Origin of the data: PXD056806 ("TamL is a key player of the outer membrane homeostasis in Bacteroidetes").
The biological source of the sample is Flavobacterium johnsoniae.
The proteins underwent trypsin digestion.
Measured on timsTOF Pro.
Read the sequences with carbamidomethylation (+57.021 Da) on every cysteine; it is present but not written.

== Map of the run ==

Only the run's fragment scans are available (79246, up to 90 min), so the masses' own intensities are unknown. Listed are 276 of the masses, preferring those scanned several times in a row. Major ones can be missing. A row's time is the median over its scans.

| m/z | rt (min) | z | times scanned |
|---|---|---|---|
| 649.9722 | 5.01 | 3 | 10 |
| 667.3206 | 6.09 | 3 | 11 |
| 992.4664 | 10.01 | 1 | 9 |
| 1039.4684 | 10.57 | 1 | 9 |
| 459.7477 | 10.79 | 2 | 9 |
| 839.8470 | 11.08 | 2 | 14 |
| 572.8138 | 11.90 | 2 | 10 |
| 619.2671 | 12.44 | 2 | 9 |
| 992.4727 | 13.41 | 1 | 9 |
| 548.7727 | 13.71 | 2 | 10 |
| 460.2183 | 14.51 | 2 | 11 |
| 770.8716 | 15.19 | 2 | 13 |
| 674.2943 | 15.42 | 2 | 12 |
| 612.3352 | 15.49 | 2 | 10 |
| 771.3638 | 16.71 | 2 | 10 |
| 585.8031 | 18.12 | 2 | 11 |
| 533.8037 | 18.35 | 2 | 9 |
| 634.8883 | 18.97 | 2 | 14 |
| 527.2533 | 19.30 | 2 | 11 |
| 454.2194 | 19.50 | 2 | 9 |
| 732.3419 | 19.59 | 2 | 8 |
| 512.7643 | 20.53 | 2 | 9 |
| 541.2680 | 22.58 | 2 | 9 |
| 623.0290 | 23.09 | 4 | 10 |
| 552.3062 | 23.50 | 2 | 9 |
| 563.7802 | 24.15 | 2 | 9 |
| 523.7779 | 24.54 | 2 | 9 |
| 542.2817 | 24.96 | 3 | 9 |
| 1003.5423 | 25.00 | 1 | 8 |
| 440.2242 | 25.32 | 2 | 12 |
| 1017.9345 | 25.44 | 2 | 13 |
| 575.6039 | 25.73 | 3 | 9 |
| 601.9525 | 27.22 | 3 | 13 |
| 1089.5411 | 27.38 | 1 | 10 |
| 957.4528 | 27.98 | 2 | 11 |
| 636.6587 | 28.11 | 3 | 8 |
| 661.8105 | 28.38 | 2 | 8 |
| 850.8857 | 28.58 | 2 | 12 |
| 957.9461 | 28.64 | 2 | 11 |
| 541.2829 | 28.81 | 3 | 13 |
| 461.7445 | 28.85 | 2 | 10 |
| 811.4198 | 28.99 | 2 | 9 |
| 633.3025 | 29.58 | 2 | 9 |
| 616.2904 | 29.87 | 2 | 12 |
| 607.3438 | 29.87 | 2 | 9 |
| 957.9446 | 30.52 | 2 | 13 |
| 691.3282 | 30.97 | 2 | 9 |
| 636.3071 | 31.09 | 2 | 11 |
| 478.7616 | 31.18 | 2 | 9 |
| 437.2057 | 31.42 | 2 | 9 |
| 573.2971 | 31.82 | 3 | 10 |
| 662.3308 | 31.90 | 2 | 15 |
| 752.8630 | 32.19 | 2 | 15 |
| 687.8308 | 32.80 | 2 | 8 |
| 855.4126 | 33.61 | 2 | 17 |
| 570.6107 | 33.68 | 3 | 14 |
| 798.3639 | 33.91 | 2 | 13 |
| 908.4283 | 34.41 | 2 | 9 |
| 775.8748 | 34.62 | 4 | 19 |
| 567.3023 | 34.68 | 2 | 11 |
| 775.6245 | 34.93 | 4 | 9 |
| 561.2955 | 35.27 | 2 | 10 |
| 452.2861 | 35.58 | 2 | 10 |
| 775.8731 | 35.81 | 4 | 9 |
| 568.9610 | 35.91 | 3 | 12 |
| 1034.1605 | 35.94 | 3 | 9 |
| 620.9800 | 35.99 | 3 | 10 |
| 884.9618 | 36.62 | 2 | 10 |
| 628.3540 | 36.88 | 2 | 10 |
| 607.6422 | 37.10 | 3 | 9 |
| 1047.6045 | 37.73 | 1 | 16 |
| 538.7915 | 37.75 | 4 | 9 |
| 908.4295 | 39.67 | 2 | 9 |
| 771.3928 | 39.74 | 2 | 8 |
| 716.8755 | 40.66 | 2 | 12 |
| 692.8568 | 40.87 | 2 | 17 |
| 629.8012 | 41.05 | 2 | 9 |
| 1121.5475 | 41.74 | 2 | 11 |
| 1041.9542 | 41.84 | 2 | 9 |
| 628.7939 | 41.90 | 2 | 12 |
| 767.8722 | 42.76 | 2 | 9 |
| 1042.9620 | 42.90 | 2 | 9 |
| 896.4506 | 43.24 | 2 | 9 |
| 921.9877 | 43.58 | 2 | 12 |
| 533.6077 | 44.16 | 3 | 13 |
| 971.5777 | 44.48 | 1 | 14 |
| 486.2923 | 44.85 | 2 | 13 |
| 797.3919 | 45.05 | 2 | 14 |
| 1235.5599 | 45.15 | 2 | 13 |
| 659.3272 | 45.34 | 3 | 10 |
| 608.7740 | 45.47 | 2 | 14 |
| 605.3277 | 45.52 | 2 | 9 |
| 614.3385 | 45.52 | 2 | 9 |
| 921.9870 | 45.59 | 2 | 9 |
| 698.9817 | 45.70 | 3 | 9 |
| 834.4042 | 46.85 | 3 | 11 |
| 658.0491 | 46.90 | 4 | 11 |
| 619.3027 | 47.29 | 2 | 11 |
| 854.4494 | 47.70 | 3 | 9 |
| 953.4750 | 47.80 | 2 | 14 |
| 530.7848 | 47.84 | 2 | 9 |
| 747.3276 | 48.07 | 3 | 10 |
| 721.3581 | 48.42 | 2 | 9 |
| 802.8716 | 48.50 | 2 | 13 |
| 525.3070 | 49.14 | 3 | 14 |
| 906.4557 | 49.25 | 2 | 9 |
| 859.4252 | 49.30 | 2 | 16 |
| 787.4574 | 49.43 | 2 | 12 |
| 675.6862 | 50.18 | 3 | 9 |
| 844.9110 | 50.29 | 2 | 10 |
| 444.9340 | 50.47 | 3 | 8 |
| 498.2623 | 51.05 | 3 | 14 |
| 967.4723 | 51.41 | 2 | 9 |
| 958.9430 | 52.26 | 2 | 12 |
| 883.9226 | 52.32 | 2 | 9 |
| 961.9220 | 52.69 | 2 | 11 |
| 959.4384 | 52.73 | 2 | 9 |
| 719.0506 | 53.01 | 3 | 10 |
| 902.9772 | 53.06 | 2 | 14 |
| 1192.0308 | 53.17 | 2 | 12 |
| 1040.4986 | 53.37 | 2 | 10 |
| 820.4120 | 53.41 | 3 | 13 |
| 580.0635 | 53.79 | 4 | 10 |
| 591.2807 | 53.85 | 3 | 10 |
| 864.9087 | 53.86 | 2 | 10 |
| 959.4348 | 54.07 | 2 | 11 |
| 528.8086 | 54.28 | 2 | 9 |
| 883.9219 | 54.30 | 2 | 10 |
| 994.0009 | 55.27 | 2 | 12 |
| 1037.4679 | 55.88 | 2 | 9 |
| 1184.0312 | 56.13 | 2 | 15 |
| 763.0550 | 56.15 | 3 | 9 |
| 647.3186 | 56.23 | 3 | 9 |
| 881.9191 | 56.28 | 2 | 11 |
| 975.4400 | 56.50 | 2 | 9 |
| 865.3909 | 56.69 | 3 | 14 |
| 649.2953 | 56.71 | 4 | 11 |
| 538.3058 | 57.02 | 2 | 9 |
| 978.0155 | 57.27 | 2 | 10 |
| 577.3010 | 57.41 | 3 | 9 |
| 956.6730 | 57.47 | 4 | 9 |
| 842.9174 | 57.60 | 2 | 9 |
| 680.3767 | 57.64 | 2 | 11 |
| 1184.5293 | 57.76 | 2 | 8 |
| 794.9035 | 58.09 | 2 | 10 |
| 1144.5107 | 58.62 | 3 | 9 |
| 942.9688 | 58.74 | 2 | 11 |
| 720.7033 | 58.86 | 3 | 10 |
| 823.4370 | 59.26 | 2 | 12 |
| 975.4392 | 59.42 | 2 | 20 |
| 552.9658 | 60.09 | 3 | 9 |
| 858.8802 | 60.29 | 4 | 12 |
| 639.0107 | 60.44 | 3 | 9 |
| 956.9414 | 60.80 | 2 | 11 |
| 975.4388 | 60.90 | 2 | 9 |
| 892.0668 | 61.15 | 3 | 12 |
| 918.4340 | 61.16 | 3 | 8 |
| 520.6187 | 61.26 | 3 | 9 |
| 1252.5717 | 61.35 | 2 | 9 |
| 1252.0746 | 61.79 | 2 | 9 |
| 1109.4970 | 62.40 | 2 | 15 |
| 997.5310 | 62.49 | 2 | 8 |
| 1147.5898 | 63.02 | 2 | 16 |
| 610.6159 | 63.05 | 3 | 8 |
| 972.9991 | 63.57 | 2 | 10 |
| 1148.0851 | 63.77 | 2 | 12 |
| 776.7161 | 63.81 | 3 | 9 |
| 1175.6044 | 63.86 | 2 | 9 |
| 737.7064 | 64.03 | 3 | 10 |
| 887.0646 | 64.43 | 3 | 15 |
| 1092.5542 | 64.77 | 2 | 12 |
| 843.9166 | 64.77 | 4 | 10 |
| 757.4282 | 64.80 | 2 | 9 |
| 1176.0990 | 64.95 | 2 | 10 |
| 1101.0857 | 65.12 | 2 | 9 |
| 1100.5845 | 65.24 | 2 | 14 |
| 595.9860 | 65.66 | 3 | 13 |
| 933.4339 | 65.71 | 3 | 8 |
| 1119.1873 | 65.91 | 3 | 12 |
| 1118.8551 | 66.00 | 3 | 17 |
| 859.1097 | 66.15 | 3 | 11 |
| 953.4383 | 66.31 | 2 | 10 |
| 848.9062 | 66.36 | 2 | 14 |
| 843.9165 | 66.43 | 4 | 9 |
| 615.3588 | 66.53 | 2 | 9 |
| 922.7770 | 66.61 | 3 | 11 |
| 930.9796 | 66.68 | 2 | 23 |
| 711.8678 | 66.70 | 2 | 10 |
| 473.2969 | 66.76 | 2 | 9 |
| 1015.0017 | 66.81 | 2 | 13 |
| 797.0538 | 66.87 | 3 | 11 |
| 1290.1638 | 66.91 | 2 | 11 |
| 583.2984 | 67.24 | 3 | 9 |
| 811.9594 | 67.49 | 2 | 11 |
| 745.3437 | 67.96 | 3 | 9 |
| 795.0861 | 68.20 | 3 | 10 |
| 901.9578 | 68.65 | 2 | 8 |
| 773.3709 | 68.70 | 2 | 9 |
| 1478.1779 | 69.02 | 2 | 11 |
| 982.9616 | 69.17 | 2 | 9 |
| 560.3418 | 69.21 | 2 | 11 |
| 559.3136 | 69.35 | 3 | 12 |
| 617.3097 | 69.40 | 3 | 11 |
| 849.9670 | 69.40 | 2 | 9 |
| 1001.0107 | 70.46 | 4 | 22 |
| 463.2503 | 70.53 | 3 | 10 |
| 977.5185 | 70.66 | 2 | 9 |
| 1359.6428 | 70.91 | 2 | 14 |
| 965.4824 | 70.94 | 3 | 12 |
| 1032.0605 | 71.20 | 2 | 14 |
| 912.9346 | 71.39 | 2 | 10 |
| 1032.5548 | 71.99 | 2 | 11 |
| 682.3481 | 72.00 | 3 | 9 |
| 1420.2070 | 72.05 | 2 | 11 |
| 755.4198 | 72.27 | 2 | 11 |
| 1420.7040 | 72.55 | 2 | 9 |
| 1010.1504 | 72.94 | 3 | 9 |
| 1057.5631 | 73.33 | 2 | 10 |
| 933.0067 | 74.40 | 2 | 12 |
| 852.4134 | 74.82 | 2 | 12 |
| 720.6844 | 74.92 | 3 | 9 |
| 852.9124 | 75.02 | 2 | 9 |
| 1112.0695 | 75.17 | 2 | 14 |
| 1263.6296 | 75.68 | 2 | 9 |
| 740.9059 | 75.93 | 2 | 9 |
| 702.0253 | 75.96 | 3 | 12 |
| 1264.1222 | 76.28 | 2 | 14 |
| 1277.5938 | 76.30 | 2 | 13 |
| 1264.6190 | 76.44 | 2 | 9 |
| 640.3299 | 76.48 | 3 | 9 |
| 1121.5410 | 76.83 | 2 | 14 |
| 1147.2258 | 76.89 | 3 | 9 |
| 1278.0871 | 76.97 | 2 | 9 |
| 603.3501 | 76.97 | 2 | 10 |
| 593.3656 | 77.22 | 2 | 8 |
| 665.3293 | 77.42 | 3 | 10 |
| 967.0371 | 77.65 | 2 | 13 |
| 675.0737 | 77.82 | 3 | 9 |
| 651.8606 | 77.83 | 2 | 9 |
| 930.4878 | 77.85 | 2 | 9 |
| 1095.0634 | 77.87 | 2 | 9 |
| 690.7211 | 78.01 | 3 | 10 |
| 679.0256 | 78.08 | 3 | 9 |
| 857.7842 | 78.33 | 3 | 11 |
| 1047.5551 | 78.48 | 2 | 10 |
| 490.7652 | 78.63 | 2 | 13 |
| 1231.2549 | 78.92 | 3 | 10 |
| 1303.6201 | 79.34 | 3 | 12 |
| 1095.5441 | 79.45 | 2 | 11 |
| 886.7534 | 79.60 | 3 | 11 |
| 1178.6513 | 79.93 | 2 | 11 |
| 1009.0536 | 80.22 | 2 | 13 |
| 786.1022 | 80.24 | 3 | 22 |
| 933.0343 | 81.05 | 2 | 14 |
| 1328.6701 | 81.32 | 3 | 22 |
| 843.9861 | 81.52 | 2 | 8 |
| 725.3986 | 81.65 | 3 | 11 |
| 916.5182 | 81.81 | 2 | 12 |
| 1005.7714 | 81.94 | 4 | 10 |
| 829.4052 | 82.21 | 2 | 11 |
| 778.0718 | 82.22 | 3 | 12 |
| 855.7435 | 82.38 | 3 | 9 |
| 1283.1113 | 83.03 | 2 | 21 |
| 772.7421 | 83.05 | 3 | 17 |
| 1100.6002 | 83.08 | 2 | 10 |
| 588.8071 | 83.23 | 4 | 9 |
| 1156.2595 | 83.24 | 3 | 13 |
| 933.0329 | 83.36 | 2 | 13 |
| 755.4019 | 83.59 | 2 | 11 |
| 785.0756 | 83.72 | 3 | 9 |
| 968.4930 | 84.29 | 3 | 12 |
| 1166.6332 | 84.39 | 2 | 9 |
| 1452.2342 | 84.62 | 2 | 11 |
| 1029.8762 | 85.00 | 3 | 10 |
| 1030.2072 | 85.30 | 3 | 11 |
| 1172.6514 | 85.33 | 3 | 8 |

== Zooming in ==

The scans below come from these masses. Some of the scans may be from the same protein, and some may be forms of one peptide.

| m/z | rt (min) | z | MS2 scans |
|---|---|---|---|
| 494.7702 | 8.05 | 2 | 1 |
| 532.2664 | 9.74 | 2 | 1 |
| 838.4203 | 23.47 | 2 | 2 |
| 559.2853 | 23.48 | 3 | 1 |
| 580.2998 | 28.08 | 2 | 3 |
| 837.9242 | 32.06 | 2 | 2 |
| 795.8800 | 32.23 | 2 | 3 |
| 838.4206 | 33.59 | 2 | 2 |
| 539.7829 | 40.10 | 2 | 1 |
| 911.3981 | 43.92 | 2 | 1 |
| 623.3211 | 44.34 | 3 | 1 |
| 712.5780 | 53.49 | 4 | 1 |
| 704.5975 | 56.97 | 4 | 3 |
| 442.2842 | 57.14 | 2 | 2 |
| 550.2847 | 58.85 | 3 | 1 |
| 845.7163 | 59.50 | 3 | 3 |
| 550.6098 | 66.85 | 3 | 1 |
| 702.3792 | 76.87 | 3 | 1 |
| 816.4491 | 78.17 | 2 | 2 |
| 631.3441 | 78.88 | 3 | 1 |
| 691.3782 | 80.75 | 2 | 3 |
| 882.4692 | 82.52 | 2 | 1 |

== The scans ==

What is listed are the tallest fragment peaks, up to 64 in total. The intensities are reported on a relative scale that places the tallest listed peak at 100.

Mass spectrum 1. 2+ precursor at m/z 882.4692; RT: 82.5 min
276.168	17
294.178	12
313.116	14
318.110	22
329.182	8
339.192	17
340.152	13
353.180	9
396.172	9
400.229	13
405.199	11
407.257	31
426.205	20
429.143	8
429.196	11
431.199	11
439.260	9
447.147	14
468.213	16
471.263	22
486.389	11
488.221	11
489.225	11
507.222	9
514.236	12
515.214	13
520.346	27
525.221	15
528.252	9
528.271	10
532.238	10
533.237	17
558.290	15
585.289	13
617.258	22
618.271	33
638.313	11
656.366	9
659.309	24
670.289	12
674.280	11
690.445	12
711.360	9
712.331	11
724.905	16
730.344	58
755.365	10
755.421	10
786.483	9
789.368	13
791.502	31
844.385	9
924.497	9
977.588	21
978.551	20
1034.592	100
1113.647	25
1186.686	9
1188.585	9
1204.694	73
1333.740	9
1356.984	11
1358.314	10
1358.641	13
Fragment annotation:
1034.592 y10
1204.694 y12
730.344 b7
407.257 y3
791.502 y7
520.346 y4
318.110 b3
617.258 b6
276.168 y2-H2O
294.178 y2
690.445 y6
431.199 b4
712.331 b7-H2O
844.385 b9
1333.740 y13
1186.686 y12-H2O
Rank 1: AMDIEGLGGETVALLFK
How sure: confident
From: DNA ligase (ligA, A5FE87)

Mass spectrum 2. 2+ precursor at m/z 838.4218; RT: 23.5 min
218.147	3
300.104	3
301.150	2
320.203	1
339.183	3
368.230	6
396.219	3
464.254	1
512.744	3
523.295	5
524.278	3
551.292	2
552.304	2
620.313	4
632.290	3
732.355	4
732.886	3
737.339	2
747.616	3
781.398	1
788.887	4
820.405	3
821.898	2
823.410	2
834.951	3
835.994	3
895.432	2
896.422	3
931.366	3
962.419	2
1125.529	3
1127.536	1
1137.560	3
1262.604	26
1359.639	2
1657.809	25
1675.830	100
Fragment annotation:
1675.830 prec
1262.604 y11
523.295 a5
620.313 b6-H2O
788.887 y14^2+
1125.529 y10
396.219 b4-H2O
512.744 b9^2+
1137.560 b10
218.147 y2
551.292 b5
301.150 b3
895.432 b8
464.254 y4-H2O
781.398 y7
Rank 1: VNSIHSQEELGYTAK
How sure: confident
From: DNA ligase (ligA, A5FE87)

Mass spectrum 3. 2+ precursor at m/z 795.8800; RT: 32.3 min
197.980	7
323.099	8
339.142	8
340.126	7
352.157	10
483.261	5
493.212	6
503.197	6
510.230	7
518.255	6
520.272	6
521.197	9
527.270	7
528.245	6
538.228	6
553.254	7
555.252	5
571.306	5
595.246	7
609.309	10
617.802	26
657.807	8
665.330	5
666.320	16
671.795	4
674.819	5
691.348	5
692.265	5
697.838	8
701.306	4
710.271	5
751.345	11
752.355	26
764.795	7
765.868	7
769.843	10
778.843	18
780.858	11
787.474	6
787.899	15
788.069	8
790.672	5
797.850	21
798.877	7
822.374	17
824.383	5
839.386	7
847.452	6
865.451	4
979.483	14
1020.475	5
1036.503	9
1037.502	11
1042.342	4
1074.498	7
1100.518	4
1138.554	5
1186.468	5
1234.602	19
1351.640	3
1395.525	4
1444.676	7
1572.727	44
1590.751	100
Fragment annotation:
1590.751 prec
617.802 y11^2+
752.355 y6
1234.602 y11
822.374 b8-NH3
666.320 y12-NH3^2+
979.483 y8
1037.502 y9 isotope
1036.503 y9
339.142 b3-H2O
839.386 b8
340.126 b3-NH3
595.246 b6-NH3
1444.676 y13-H2O
538.228 b5-NH3
518.255 y4
674.819 y12^2+
555.252 b5
665.330 y5
865.451 y7
Rank 1: QNNPTGNLSFNEQK
How sure: confident
From: ATP-binding cassette, subfamily F, uup (SAMN05444388_102577, A0A1M5JKT1)

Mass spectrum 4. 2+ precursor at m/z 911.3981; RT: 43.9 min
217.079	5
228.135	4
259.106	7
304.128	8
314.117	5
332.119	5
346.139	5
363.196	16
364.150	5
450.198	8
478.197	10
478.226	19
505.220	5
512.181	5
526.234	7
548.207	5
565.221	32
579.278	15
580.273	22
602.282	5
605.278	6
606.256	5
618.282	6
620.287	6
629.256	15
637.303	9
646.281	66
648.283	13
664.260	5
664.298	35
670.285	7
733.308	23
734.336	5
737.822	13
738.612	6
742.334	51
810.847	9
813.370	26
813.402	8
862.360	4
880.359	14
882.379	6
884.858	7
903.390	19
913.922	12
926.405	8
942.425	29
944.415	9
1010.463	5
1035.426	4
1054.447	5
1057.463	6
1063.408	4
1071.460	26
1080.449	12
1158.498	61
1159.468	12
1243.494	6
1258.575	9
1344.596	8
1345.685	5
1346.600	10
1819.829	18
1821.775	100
Fragment annotation:
1821.775 prec
646.281 b6-H2O
1158.498 y10
742.334 y6
664.298 b6
565.221 b5
942.425 y8
1071.460 y9
813.370 y7
733.308 b7-H2O
478.226 y4
363.196 y3
579.278 y5
880.359 b8
1080.449 b10
478.197 b4
810.847 y14^2+
1344.596 y12
450.198 a4
1243.494 b11
620.287 y11-H2O^2+
1054.447 y9-NH3
364.150 int. FES
346.139 int. FES-H2O
548.207 b5-NH3
332.119 b3-NH3
1063.408 b10-NH3
862.360 b8-H2O
Rank 1: SNFESVSEEAYTDTSR
How sure: confident
From: Hypothetical lipoprotein (Fjoh_2300, A5FHJ6)

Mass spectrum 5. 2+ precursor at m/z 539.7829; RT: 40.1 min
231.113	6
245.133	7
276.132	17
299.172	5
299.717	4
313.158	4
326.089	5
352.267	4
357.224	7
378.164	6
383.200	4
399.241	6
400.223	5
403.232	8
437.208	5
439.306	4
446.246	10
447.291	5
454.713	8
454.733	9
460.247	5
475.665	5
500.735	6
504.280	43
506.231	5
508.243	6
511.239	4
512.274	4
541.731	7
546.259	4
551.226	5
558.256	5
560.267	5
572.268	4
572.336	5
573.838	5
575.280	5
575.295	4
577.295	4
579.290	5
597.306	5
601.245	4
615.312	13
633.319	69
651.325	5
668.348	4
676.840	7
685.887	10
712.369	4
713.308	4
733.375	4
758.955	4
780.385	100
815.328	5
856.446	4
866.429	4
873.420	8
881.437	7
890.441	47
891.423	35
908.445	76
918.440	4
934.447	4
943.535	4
Fragment annotation:
780.385 y6
908.445 y7
633.319 y5
890.441 y7-H2O
504.280 y4
891.423 y7-NH3
615.312 y5-H2O
446.246 b4
454.733 y7^2+
403.232 y3
378.164 int. FET
575.280 b5
299.172 b3
558.256 b5-NH3
Rank 1: GIQFETVER
How sure: confident
From: DNA ligase (ligA, A5FE87)

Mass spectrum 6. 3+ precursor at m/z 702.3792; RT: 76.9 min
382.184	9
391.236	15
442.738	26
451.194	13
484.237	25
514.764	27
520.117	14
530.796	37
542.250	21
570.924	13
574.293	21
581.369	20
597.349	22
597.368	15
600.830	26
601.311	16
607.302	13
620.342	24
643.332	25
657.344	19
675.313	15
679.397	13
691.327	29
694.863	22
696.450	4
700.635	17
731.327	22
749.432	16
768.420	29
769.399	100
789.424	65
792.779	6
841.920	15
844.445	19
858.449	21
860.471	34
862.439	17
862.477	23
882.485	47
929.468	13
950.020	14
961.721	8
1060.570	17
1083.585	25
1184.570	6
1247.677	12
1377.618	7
Fragment annotation:
769.399 b6
789.424 y7
882.485 b7
530.796 y10^2+
860.471 y8
514.764 b8-NH3^2+
1060.570 y10
391.236 y3
Rank 1: RPLECLLYTVAGNNLPFK
How sure: probable
From: DNA ligase (ligA, A5FE87)

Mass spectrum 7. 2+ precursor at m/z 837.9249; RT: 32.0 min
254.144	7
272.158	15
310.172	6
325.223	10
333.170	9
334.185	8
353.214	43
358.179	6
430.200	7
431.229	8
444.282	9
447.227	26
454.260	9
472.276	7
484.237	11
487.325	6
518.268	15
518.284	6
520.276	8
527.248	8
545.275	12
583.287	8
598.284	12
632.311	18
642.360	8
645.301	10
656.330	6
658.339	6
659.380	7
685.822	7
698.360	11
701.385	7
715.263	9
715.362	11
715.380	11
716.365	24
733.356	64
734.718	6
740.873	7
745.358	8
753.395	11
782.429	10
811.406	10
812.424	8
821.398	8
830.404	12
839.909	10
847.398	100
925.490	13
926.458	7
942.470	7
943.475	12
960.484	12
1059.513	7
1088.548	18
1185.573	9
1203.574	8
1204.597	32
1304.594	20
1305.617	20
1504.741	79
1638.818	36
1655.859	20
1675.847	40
Fragment annotation:
847.398 y8
1504.741 y14
733.356 y7
353.214 b4-H2O
447.227 y4
1304.594 y12
1088.548 y10
632.311 y6
272.158 b3
518.268 y5
960.484 y9
943.475 y9-NH3
715.362 b7
811.406 b8-NH3
1185.573 y11-H2O
444.282 a5
454.260 b5-H2O
1203.574 y11
430.200 y4-NH3
942.470 b9
472.276 b5
Rank 1: AVTVTDQLNTNANGTR
How sure: confident
From: PKD domain-containing protein (Fjoh_1272, A5FKG3)

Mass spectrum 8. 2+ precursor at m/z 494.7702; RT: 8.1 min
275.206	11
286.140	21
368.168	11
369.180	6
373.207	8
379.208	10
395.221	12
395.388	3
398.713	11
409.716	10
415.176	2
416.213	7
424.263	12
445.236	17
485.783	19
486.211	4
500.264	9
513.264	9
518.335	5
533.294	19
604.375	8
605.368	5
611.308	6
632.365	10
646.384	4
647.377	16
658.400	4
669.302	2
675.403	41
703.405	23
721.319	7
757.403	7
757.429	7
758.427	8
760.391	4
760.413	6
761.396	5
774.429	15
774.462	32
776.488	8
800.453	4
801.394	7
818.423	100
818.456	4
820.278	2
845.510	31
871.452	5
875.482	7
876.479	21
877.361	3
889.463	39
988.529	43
Fragment annotation:
818.423 y7
988.529 prec
889.463 y8
703.405 y6
286.140 b3
445.236 y8^2+
275.206 y2
409.716 y7^2+
632.365 y5
801.394 y7-NH3
871.452 y8-H2O
Rank 1: VADADIEKK
How sure: confident
From: ATP-binding cassette, subfamily F, uup (SAMN05444388_102577, A0A1M5JKT1)

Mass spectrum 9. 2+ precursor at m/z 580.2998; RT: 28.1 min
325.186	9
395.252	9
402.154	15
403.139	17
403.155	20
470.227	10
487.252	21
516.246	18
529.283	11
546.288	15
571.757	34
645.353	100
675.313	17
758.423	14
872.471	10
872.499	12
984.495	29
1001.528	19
Fragment annotation:
645.353 y6
984.495 y9-NH3
1001.528 y9
402.154 b4
546.288 y5
758.423 y7
872.471 y8
Rank 1: SAENLVNGVEK
How sure: confident
From: DNA ligase (ligA, A5FE87)

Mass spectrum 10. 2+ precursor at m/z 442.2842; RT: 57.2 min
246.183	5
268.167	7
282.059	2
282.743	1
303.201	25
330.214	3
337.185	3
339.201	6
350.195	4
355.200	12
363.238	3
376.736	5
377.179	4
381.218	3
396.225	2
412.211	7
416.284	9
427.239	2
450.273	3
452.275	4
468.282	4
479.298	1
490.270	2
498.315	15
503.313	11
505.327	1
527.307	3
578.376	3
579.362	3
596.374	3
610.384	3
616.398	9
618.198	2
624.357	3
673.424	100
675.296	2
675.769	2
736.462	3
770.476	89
Fragment annotation:
673.424 y7
770.476 y8
303.201 y3
355.200 int. PGIS
503.313 y5
616.398 y6
416.284 y4
268.167 b3
246.183 y2
376.736 y8-H2O^2+
468.282 b5
363.238 b4-H2O
450.273 b5-H2O
Rank 1: LPGISIGVK
How sure: confident
From: PKD domain-containing protein (Fjoh_1272, A5FKG3)

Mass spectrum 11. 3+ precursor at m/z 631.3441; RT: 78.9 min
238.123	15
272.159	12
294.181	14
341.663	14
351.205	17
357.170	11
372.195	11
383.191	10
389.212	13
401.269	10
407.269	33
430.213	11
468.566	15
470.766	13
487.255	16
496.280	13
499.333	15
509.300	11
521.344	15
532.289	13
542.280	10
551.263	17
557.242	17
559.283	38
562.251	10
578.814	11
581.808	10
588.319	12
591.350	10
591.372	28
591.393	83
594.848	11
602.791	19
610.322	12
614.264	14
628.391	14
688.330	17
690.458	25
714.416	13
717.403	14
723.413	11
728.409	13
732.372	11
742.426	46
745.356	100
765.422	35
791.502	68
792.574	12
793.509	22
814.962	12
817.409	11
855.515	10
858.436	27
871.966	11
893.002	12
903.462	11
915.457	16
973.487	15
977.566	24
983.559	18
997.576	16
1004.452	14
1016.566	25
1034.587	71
Compared with scan 1, this peptide measures about 128.09 Da heavier. The peaks in common include that scan's y2, y6, y7 and y10. Shifted by that mass: scan 1's b4 to 559.283 (b5 here), b6 to 745.356 (b7 here), b7 to 858.436 (b8 here).
Fragment annotation:
745.356 b7
591.393 y5
1034.587 y10
791.502 y7
559.283 b5
407.269 y3
858.436 b8
690.458 y6
1016.566 y10-H2O
977.566 y9
551.263 b11^2+
688.330 b6
915.457 b9
294.181 y2
272.159 int. TVA
Rank 1: KAMDIEGLGGETVALLFK
How sure: confident
From: DNA ligase (ligA, A5FE87)

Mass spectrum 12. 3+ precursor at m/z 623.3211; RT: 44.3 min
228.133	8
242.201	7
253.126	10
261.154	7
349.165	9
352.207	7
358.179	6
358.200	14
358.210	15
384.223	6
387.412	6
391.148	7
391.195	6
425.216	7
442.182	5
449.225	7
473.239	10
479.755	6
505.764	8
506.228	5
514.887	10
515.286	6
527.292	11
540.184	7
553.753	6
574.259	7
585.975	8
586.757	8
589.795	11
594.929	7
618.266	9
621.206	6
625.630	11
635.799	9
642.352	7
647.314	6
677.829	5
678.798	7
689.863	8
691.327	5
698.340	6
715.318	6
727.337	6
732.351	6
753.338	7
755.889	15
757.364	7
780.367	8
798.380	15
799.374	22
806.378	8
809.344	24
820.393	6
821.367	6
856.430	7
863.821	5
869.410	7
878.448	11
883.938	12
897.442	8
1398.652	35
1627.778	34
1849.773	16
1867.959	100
Fragment annotation:
1867.959 prec
358.210 y3
755.889 b13^2+
798.380 y7
527.292 b9-NH3^2+
473.239 y4
635.799 y11^2+
349.165 y6^2+
505.764 y9^2+
780.367 y7-H2O
897.442 y8
689.863 b12-NH3^2+
261.154 y2
425.216 int. VTSH
449.225 y8^2+
869.410 y15-NH3^2+
691.327 y12-H2O^2+
Rank 1: IKNLEMEIVTSHDPNK
How sure: confident
From: PKD domain-containing protein (Fjoh_1272, A5FKG3)

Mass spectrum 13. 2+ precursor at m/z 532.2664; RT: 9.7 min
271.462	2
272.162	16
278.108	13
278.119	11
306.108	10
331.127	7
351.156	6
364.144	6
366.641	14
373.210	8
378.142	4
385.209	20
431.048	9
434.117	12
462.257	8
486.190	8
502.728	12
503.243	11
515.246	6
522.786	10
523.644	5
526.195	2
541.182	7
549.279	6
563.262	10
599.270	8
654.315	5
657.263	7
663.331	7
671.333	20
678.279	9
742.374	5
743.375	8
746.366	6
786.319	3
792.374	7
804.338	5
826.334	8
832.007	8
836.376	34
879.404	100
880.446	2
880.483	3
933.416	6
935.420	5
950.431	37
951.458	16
Fragment annotation:
879.404 y8
950.431 y9
272.162 b3
462.257 y4
663.331 y6
792.374 y7
331.127 int. SEN
933.416 y9-NH3
515.246 b5
Rank 1: IASENSSIDK
How sure: confident
From: ATP-binding cassette, subfamily F, uup (SAMN05444388_102577, A0A1M5JKT1)

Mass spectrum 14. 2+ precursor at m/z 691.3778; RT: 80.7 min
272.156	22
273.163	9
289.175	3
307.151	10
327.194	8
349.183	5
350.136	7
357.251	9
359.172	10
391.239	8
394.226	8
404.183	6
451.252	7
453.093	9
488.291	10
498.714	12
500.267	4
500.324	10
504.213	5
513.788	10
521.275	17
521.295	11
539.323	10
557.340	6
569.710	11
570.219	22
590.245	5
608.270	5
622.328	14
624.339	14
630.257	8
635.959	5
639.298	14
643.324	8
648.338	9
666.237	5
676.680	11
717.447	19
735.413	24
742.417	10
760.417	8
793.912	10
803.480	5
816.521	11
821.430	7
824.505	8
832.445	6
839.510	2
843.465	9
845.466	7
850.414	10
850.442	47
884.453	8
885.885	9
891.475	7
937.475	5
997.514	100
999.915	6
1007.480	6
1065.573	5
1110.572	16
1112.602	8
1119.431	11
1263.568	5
Fragment annotation:
997.514 y9
850.442 y8
735.413 y7
272.156 b3
521.275 y5
622.328 y6
742.417 b7-H2O
843.465 b8-H2O
760.417 b7
832.445 y8-H2O
Rank 1: TGLLFDLTAGFAR
How sure: confident
From: PKD domain-containing protein (Fjoh_1272, A5FKG3)

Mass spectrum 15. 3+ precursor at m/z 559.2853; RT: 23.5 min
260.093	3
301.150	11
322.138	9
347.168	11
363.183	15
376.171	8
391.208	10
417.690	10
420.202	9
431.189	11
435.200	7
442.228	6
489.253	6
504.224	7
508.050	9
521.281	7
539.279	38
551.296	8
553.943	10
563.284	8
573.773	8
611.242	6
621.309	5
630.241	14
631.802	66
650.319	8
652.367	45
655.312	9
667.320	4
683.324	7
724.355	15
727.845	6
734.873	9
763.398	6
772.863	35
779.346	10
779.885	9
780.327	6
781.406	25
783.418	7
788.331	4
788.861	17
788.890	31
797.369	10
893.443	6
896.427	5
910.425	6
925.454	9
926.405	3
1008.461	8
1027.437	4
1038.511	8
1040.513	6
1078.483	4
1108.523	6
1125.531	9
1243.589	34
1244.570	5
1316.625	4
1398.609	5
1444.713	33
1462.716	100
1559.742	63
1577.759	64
Same neutral mass as scan 2, at another charge and at about the same time. The peaks in common include scan 2's b3, b5, y7, y10 and y14^2+.
Fragment annotation:
1462.716 y13
631.802 y11^2+
1559.742 y14-NH3
652.367 y6
539.279 y5
1444.713 y13-H2O
788.890 y14^2+
781.406 y7
301.150 b3
391.208 y7^2+
1125.531 y10
322.138 int. GYT
779.885 y14-H2O^2+
551.296 b5
563.284 y10^2+
1038.511 y9
504.224 b9-NH3^2+
521.281 y5-H2O
1108.523 y10-NH3
763.398 y7-H2O
621.309 b6-NH3
1244.570 y11-H2O
Rank 1: VNSIHSQEELGYTAK
How sure: probable
From: DNA ligase (ligA, A5FE87)

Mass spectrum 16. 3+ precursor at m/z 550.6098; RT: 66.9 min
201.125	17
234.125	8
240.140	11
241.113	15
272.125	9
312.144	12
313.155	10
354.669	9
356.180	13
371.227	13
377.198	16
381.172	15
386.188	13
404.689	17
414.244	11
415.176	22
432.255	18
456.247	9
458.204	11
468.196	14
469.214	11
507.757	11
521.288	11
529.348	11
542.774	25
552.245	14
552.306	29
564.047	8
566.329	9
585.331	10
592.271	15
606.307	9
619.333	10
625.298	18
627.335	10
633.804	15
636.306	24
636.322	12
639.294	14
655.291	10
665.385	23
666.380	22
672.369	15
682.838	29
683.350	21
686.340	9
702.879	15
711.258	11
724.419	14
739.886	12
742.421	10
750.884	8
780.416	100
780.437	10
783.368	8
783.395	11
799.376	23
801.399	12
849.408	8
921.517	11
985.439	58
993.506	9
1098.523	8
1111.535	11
Fragment annotation:
780.416 y6
985.439 b9
552.306 y4
636.306 b6
665.385 y5
799.376 b7
683.350 y11^2+
625.298 y10-NH3^2+
633.804 y10^2+
371.227 y3-H2O
739.886 y12^2+
507.757 y8^2+
521.288 b5
1111.535 y9-H2O
1098.523 b10
Rank 1: NGLVHN[+0.9840]YADLYELK
How sure: probable
From: DNA ligase (ligA, A5FE87)

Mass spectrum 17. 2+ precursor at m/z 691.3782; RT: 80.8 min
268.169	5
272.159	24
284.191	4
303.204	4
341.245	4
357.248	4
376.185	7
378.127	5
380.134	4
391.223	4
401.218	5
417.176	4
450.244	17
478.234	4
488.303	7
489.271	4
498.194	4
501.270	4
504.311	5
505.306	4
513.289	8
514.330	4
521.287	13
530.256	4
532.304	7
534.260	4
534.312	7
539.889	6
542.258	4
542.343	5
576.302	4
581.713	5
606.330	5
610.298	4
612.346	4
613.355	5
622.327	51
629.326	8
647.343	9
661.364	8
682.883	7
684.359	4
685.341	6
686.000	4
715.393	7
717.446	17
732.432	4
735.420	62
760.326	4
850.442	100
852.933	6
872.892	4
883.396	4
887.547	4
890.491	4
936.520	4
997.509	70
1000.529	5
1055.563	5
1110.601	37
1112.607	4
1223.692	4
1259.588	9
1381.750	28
Same precursor as scan 14 and at about the same time. Recurring here: that scan's b3, y5, y6, y7, y8 and y9.
Fragment annotation:
850.442 y8
997.509 y9
735.420 y7
622.327 y6
1110.601 y10
1381.750 prec
272.159 b3
450.244 y4
521.287 y5
647.343 b6
629.326 b6-H2O
532.304 b5
376.185 int. LFD
612.346 y11^2+
1223.692 y11
489.271 int. LLFD
Rank 1: TGLLFDLTAGFAR
How sure: confident
From: PKD domain-containing protein (Fjoh_1272, A5FKG3)

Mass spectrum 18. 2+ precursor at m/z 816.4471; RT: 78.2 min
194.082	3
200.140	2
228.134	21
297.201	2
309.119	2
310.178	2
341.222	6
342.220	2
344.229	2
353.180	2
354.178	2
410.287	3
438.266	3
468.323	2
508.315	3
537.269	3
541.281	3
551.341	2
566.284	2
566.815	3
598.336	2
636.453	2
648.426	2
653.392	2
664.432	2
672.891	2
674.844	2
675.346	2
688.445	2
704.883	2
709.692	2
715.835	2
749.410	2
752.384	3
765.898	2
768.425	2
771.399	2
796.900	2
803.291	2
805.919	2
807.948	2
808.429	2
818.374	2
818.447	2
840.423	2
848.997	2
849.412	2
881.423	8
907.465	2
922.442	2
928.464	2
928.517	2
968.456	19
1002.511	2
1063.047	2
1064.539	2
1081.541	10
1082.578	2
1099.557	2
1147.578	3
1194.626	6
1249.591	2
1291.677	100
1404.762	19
Fragment annotation:
1291.677 y11
228.134 b2
968.456 y8
1404.762 y12
1081.541 y9
881.423 y7
341.222 b3
1194.626 y10
438.266 b4
508.315 y4
541.281 y9^2+
752.384 y6
807.948 prec-NH3^2+
200.140 a2
664.432 b6
Rank 1: LNIPILSEDEFITK
How sure: confident
From: DNA ligase (ligA, A5FE87)

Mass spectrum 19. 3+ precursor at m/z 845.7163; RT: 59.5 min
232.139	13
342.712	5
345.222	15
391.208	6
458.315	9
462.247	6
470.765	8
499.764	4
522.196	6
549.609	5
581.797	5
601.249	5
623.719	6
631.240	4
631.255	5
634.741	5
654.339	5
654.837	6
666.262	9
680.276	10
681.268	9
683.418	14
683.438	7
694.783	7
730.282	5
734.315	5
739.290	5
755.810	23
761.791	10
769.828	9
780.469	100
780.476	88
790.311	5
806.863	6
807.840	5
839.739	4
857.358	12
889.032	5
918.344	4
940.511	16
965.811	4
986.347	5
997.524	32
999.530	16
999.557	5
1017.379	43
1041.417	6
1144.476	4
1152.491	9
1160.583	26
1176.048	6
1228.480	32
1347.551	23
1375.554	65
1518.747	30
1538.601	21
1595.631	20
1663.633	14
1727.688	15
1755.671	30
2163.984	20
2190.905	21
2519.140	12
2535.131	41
Fragment annotation:
780.476 y7
1375.554 b12
1017.379 b9
2535.131 prec
997.524 y9
1228.480 b11
1518.747 y13
1755.671 b15
1160.583 y10
1347.551 a12
2190.905 b19
1538.601 b13
2163.984 y18
1595.631 b14
940.511 y8
345.222 y3
683.418 y6
232.139 y2
857.358 b8
458.315 y4
1152.491 b20^2+
470.765 y8^2+
654.837 y11^2+ isotope
462.247 y8-NH3^2+
654.339 y11^2+
739.290 int. PNFYGC
918.344 b16-NH3^2+
Rank 1: NAGEANHYCPNFYGCPPQIIGR
How sure: confident
From: DNA ligase (ligA, A5FE87)

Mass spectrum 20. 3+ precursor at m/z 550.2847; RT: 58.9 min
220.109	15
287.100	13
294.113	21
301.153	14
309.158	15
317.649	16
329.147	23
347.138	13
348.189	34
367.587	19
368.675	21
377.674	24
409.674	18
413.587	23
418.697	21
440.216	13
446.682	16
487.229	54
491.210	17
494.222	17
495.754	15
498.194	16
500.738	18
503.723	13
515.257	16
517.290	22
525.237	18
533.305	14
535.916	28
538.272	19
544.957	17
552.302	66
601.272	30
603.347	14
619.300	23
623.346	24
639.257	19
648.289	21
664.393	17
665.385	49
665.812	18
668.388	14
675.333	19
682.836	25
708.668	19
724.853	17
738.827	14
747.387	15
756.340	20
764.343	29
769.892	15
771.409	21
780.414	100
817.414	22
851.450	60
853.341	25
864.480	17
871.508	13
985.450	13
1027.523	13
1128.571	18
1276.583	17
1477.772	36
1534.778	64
Relative to scan 16, this peptide measures about 0.98 Da lighter. Shared peaks include scan 16's y4, y5 and y6.
Fragment annotation:
780.414 y6
552.302 y4
1534.778 y13
851.450 y7
665.385 y5
1477.772 y12
682.836 y11^2+
1128.571 y9
309.158 b6-H2O^2+
Rank 1: NGLVHNYADLYELK
How sure: confident
From: DNA ligase (ligA, A5FE87)

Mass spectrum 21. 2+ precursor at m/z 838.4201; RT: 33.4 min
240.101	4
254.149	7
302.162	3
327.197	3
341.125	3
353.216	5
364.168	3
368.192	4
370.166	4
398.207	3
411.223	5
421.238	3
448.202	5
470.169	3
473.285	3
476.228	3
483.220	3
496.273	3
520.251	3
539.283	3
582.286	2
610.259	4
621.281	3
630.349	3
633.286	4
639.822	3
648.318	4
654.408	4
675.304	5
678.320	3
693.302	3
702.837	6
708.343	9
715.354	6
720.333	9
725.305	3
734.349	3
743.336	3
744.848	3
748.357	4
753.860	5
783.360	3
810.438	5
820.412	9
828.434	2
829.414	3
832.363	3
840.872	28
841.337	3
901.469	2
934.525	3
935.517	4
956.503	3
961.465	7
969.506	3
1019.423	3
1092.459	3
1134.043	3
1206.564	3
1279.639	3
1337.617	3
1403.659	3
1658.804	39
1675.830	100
Compared with scan 7, this peptide measures about 0.99 Da heavier. Shared peaks include that scan's b7. Shifted by that mass: scan 7's y6 to 633.286, y7 to 734.349, y9 to 961.465.
Fragment annotation:
254.149 b3-H2O
961.465 y9
702.837 y13^2+
715.354 b7
810.438 b8-H2O
353.216 b4-H2O
448.202 y4
633.286 y6
744.848 y14-NH3^2+
734.349 y7
829.414 prec-H2O^2+
828.434 b8
Rank 1: AVTVTDQLNTNAN[+0.9840]GTR
How sure: possible
From: PKD domain-containing protein (Fjoh_1272, A5FKG3), if the peptide is right

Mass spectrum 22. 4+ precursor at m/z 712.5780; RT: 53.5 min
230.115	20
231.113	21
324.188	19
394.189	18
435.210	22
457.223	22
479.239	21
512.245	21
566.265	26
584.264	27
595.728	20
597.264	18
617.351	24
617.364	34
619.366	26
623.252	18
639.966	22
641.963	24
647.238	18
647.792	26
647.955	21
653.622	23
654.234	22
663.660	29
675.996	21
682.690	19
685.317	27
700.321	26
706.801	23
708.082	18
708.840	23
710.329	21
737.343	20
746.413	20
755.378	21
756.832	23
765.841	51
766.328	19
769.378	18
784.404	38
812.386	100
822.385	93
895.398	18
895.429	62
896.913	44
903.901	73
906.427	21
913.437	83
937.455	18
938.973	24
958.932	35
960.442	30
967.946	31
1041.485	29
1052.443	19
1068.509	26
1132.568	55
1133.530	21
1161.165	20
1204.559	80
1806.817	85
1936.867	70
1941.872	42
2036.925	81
Fragment annotation:
812.386 b7
822.385 y13^2+
1806.817 y14
913.437 b8
1204.559 b10
903.901 y14^2+
895.429 b8-H2O
765.841 y12^2+
1941.872 b16
958.932 y15-H2O^2+
617.364 y5
967.946 y15^2+
1041.485 b9
566.265 b5-H2O
756.832 y12-H2O^2+
706.801 y11-NH3^2+
457.223 b8^2+
479.239 b4-H2O
512.245 b9-H2O^2+
647.955 b16^3+
906.427 y7
746.413 y6
230.115 int. TQ
769.378 b13-H2O^2+
895.398 y14-NH3^2+
708.082 prec-H2O^4+
Rank 1: RPENSEVTQYITHCPECETELVR
How sure: probable
From: DNA ligase (ligA, A5FE87)

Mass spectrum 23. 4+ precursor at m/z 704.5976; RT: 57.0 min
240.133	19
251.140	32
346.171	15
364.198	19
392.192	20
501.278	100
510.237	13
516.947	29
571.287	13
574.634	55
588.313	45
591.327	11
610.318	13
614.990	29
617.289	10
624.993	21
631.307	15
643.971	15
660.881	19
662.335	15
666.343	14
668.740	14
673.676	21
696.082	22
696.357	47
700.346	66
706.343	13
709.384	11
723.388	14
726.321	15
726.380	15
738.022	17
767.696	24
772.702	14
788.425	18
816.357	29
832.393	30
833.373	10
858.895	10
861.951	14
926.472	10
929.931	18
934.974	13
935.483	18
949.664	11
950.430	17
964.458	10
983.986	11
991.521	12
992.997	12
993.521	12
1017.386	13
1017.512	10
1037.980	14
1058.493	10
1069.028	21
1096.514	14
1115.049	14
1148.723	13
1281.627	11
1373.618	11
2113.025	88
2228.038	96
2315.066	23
Fragment annotation:
501.278 y4
2228.038 b18
2113.025 b17
700.346 prec-NH3^4+
574.634 b14^3+
588.313 y5
251.140 y4^2+
832.393 y7
2315.066 b19
364.198 b6^2+
935.483 b15^2+ isotope
666.343 b11-NH3^2+
723.388 b12^2+
934.974 b15^2+
571.287 y5-NH3
709.384 b6-H2O
983.986 b16-NH3^2+
926.472 b15-NH3^2+
Rank 1: LKELQDLENKHPEFFDEDSPTQR
How sure: probable
From: DNA ligase (ligA, A5FE87)

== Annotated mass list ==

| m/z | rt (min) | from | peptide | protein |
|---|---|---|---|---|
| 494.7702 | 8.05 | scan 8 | VADADIEKK | ATP-binding cassette, subfamily F, uup (A0A1M5JKT1) |
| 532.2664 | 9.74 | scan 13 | IASENSSIDK | ATP-binding cassette, subfamily F, uup (A0A1M5JKT1) |
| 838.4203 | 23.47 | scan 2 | VNSIHSQEELGYTAK | ligA |
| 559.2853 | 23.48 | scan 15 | VNSIHSQEELGYTAK | ligA |
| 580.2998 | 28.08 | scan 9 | SAENLVNGVEK | ligA |
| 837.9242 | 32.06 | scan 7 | AVTVTDQLNTNANGTR | PKD domain-containing protein (A5FKG3) |
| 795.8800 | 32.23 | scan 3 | QNNPTGNLSFNEQK | ATP-binding cassette, subfamily F, uup (A0A1M5JKT1) |
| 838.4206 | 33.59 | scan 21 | AVTVTDQLNTNAN[+0.9840]GTR (uncertain) | PKD domain-containing protein (A5FKG3), if the peptide is right |
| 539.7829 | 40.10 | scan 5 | GIQFETVER | ligA |
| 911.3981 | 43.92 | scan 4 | SNFESVSEEAYTDTSR | Hypothetical lipoprotein (A5FHJ6) |
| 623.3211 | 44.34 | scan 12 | IKNLEMEIVTSHDPNK | PKD domain-containing protein (A5FKG3) |
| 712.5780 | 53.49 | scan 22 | RPENSEVTQYITHCPECETELVR | ligA |
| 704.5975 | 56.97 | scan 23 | LKELQDLENKHPEFFDEDSPTQR | ligA |
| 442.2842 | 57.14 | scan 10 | LPGISIGVK | PKD domain-containing protein (A5FKG3) |
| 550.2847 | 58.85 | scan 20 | NGLVHNYADLYELK | ligA |
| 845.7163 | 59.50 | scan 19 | NAGEANHYCPNFYGCPPQIIGR | ligA |
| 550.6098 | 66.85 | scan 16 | NGLVHN[+0.9840]YADLYELK | ligA |
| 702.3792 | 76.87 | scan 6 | RPLECLLYTVAGNNLPFK | ligA |
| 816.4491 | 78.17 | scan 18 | LNIPILSEDEFITK | ligA |
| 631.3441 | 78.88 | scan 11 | KAMDIEGLGGETVALLFK | ligA |
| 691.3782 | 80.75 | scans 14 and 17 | TGLLFDLTAGFAR | PKD domain-containing protein (A5FKG3) |
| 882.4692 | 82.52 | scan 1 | AMDIEGLGGETVALLFK | ligA |

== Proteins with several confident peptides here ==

- Scans 1, 2, 5, 6, 9, 11, 15, 16, 18, 19, 20, 22 and 23: 11 peptides of DNA ligase (ligA, A5FE87). These scans cover residues 38-60, 215-232, 286-300, 390-434, 442-473, 487-497, 575-583 and 650-663 of its 668 residues.
- Scans 3, 8 and 13: 3 peptides of ATP-binding cassette, subfamily F, uup (SAMN05444388_102577, A0A1M5JKT1). These scans cover residues 244-253, 544-557 and 585-593 of its 620 residues.
- Scans 7, 10, 12, 14 and 17: 4 peptides of PKD domain-containing protein (Fjoh_1272, A5FKG3). These scans cover residues 297-312, 460-468, 513-528 and 610-622 of its 650 residues. Scan 21 may belong here too.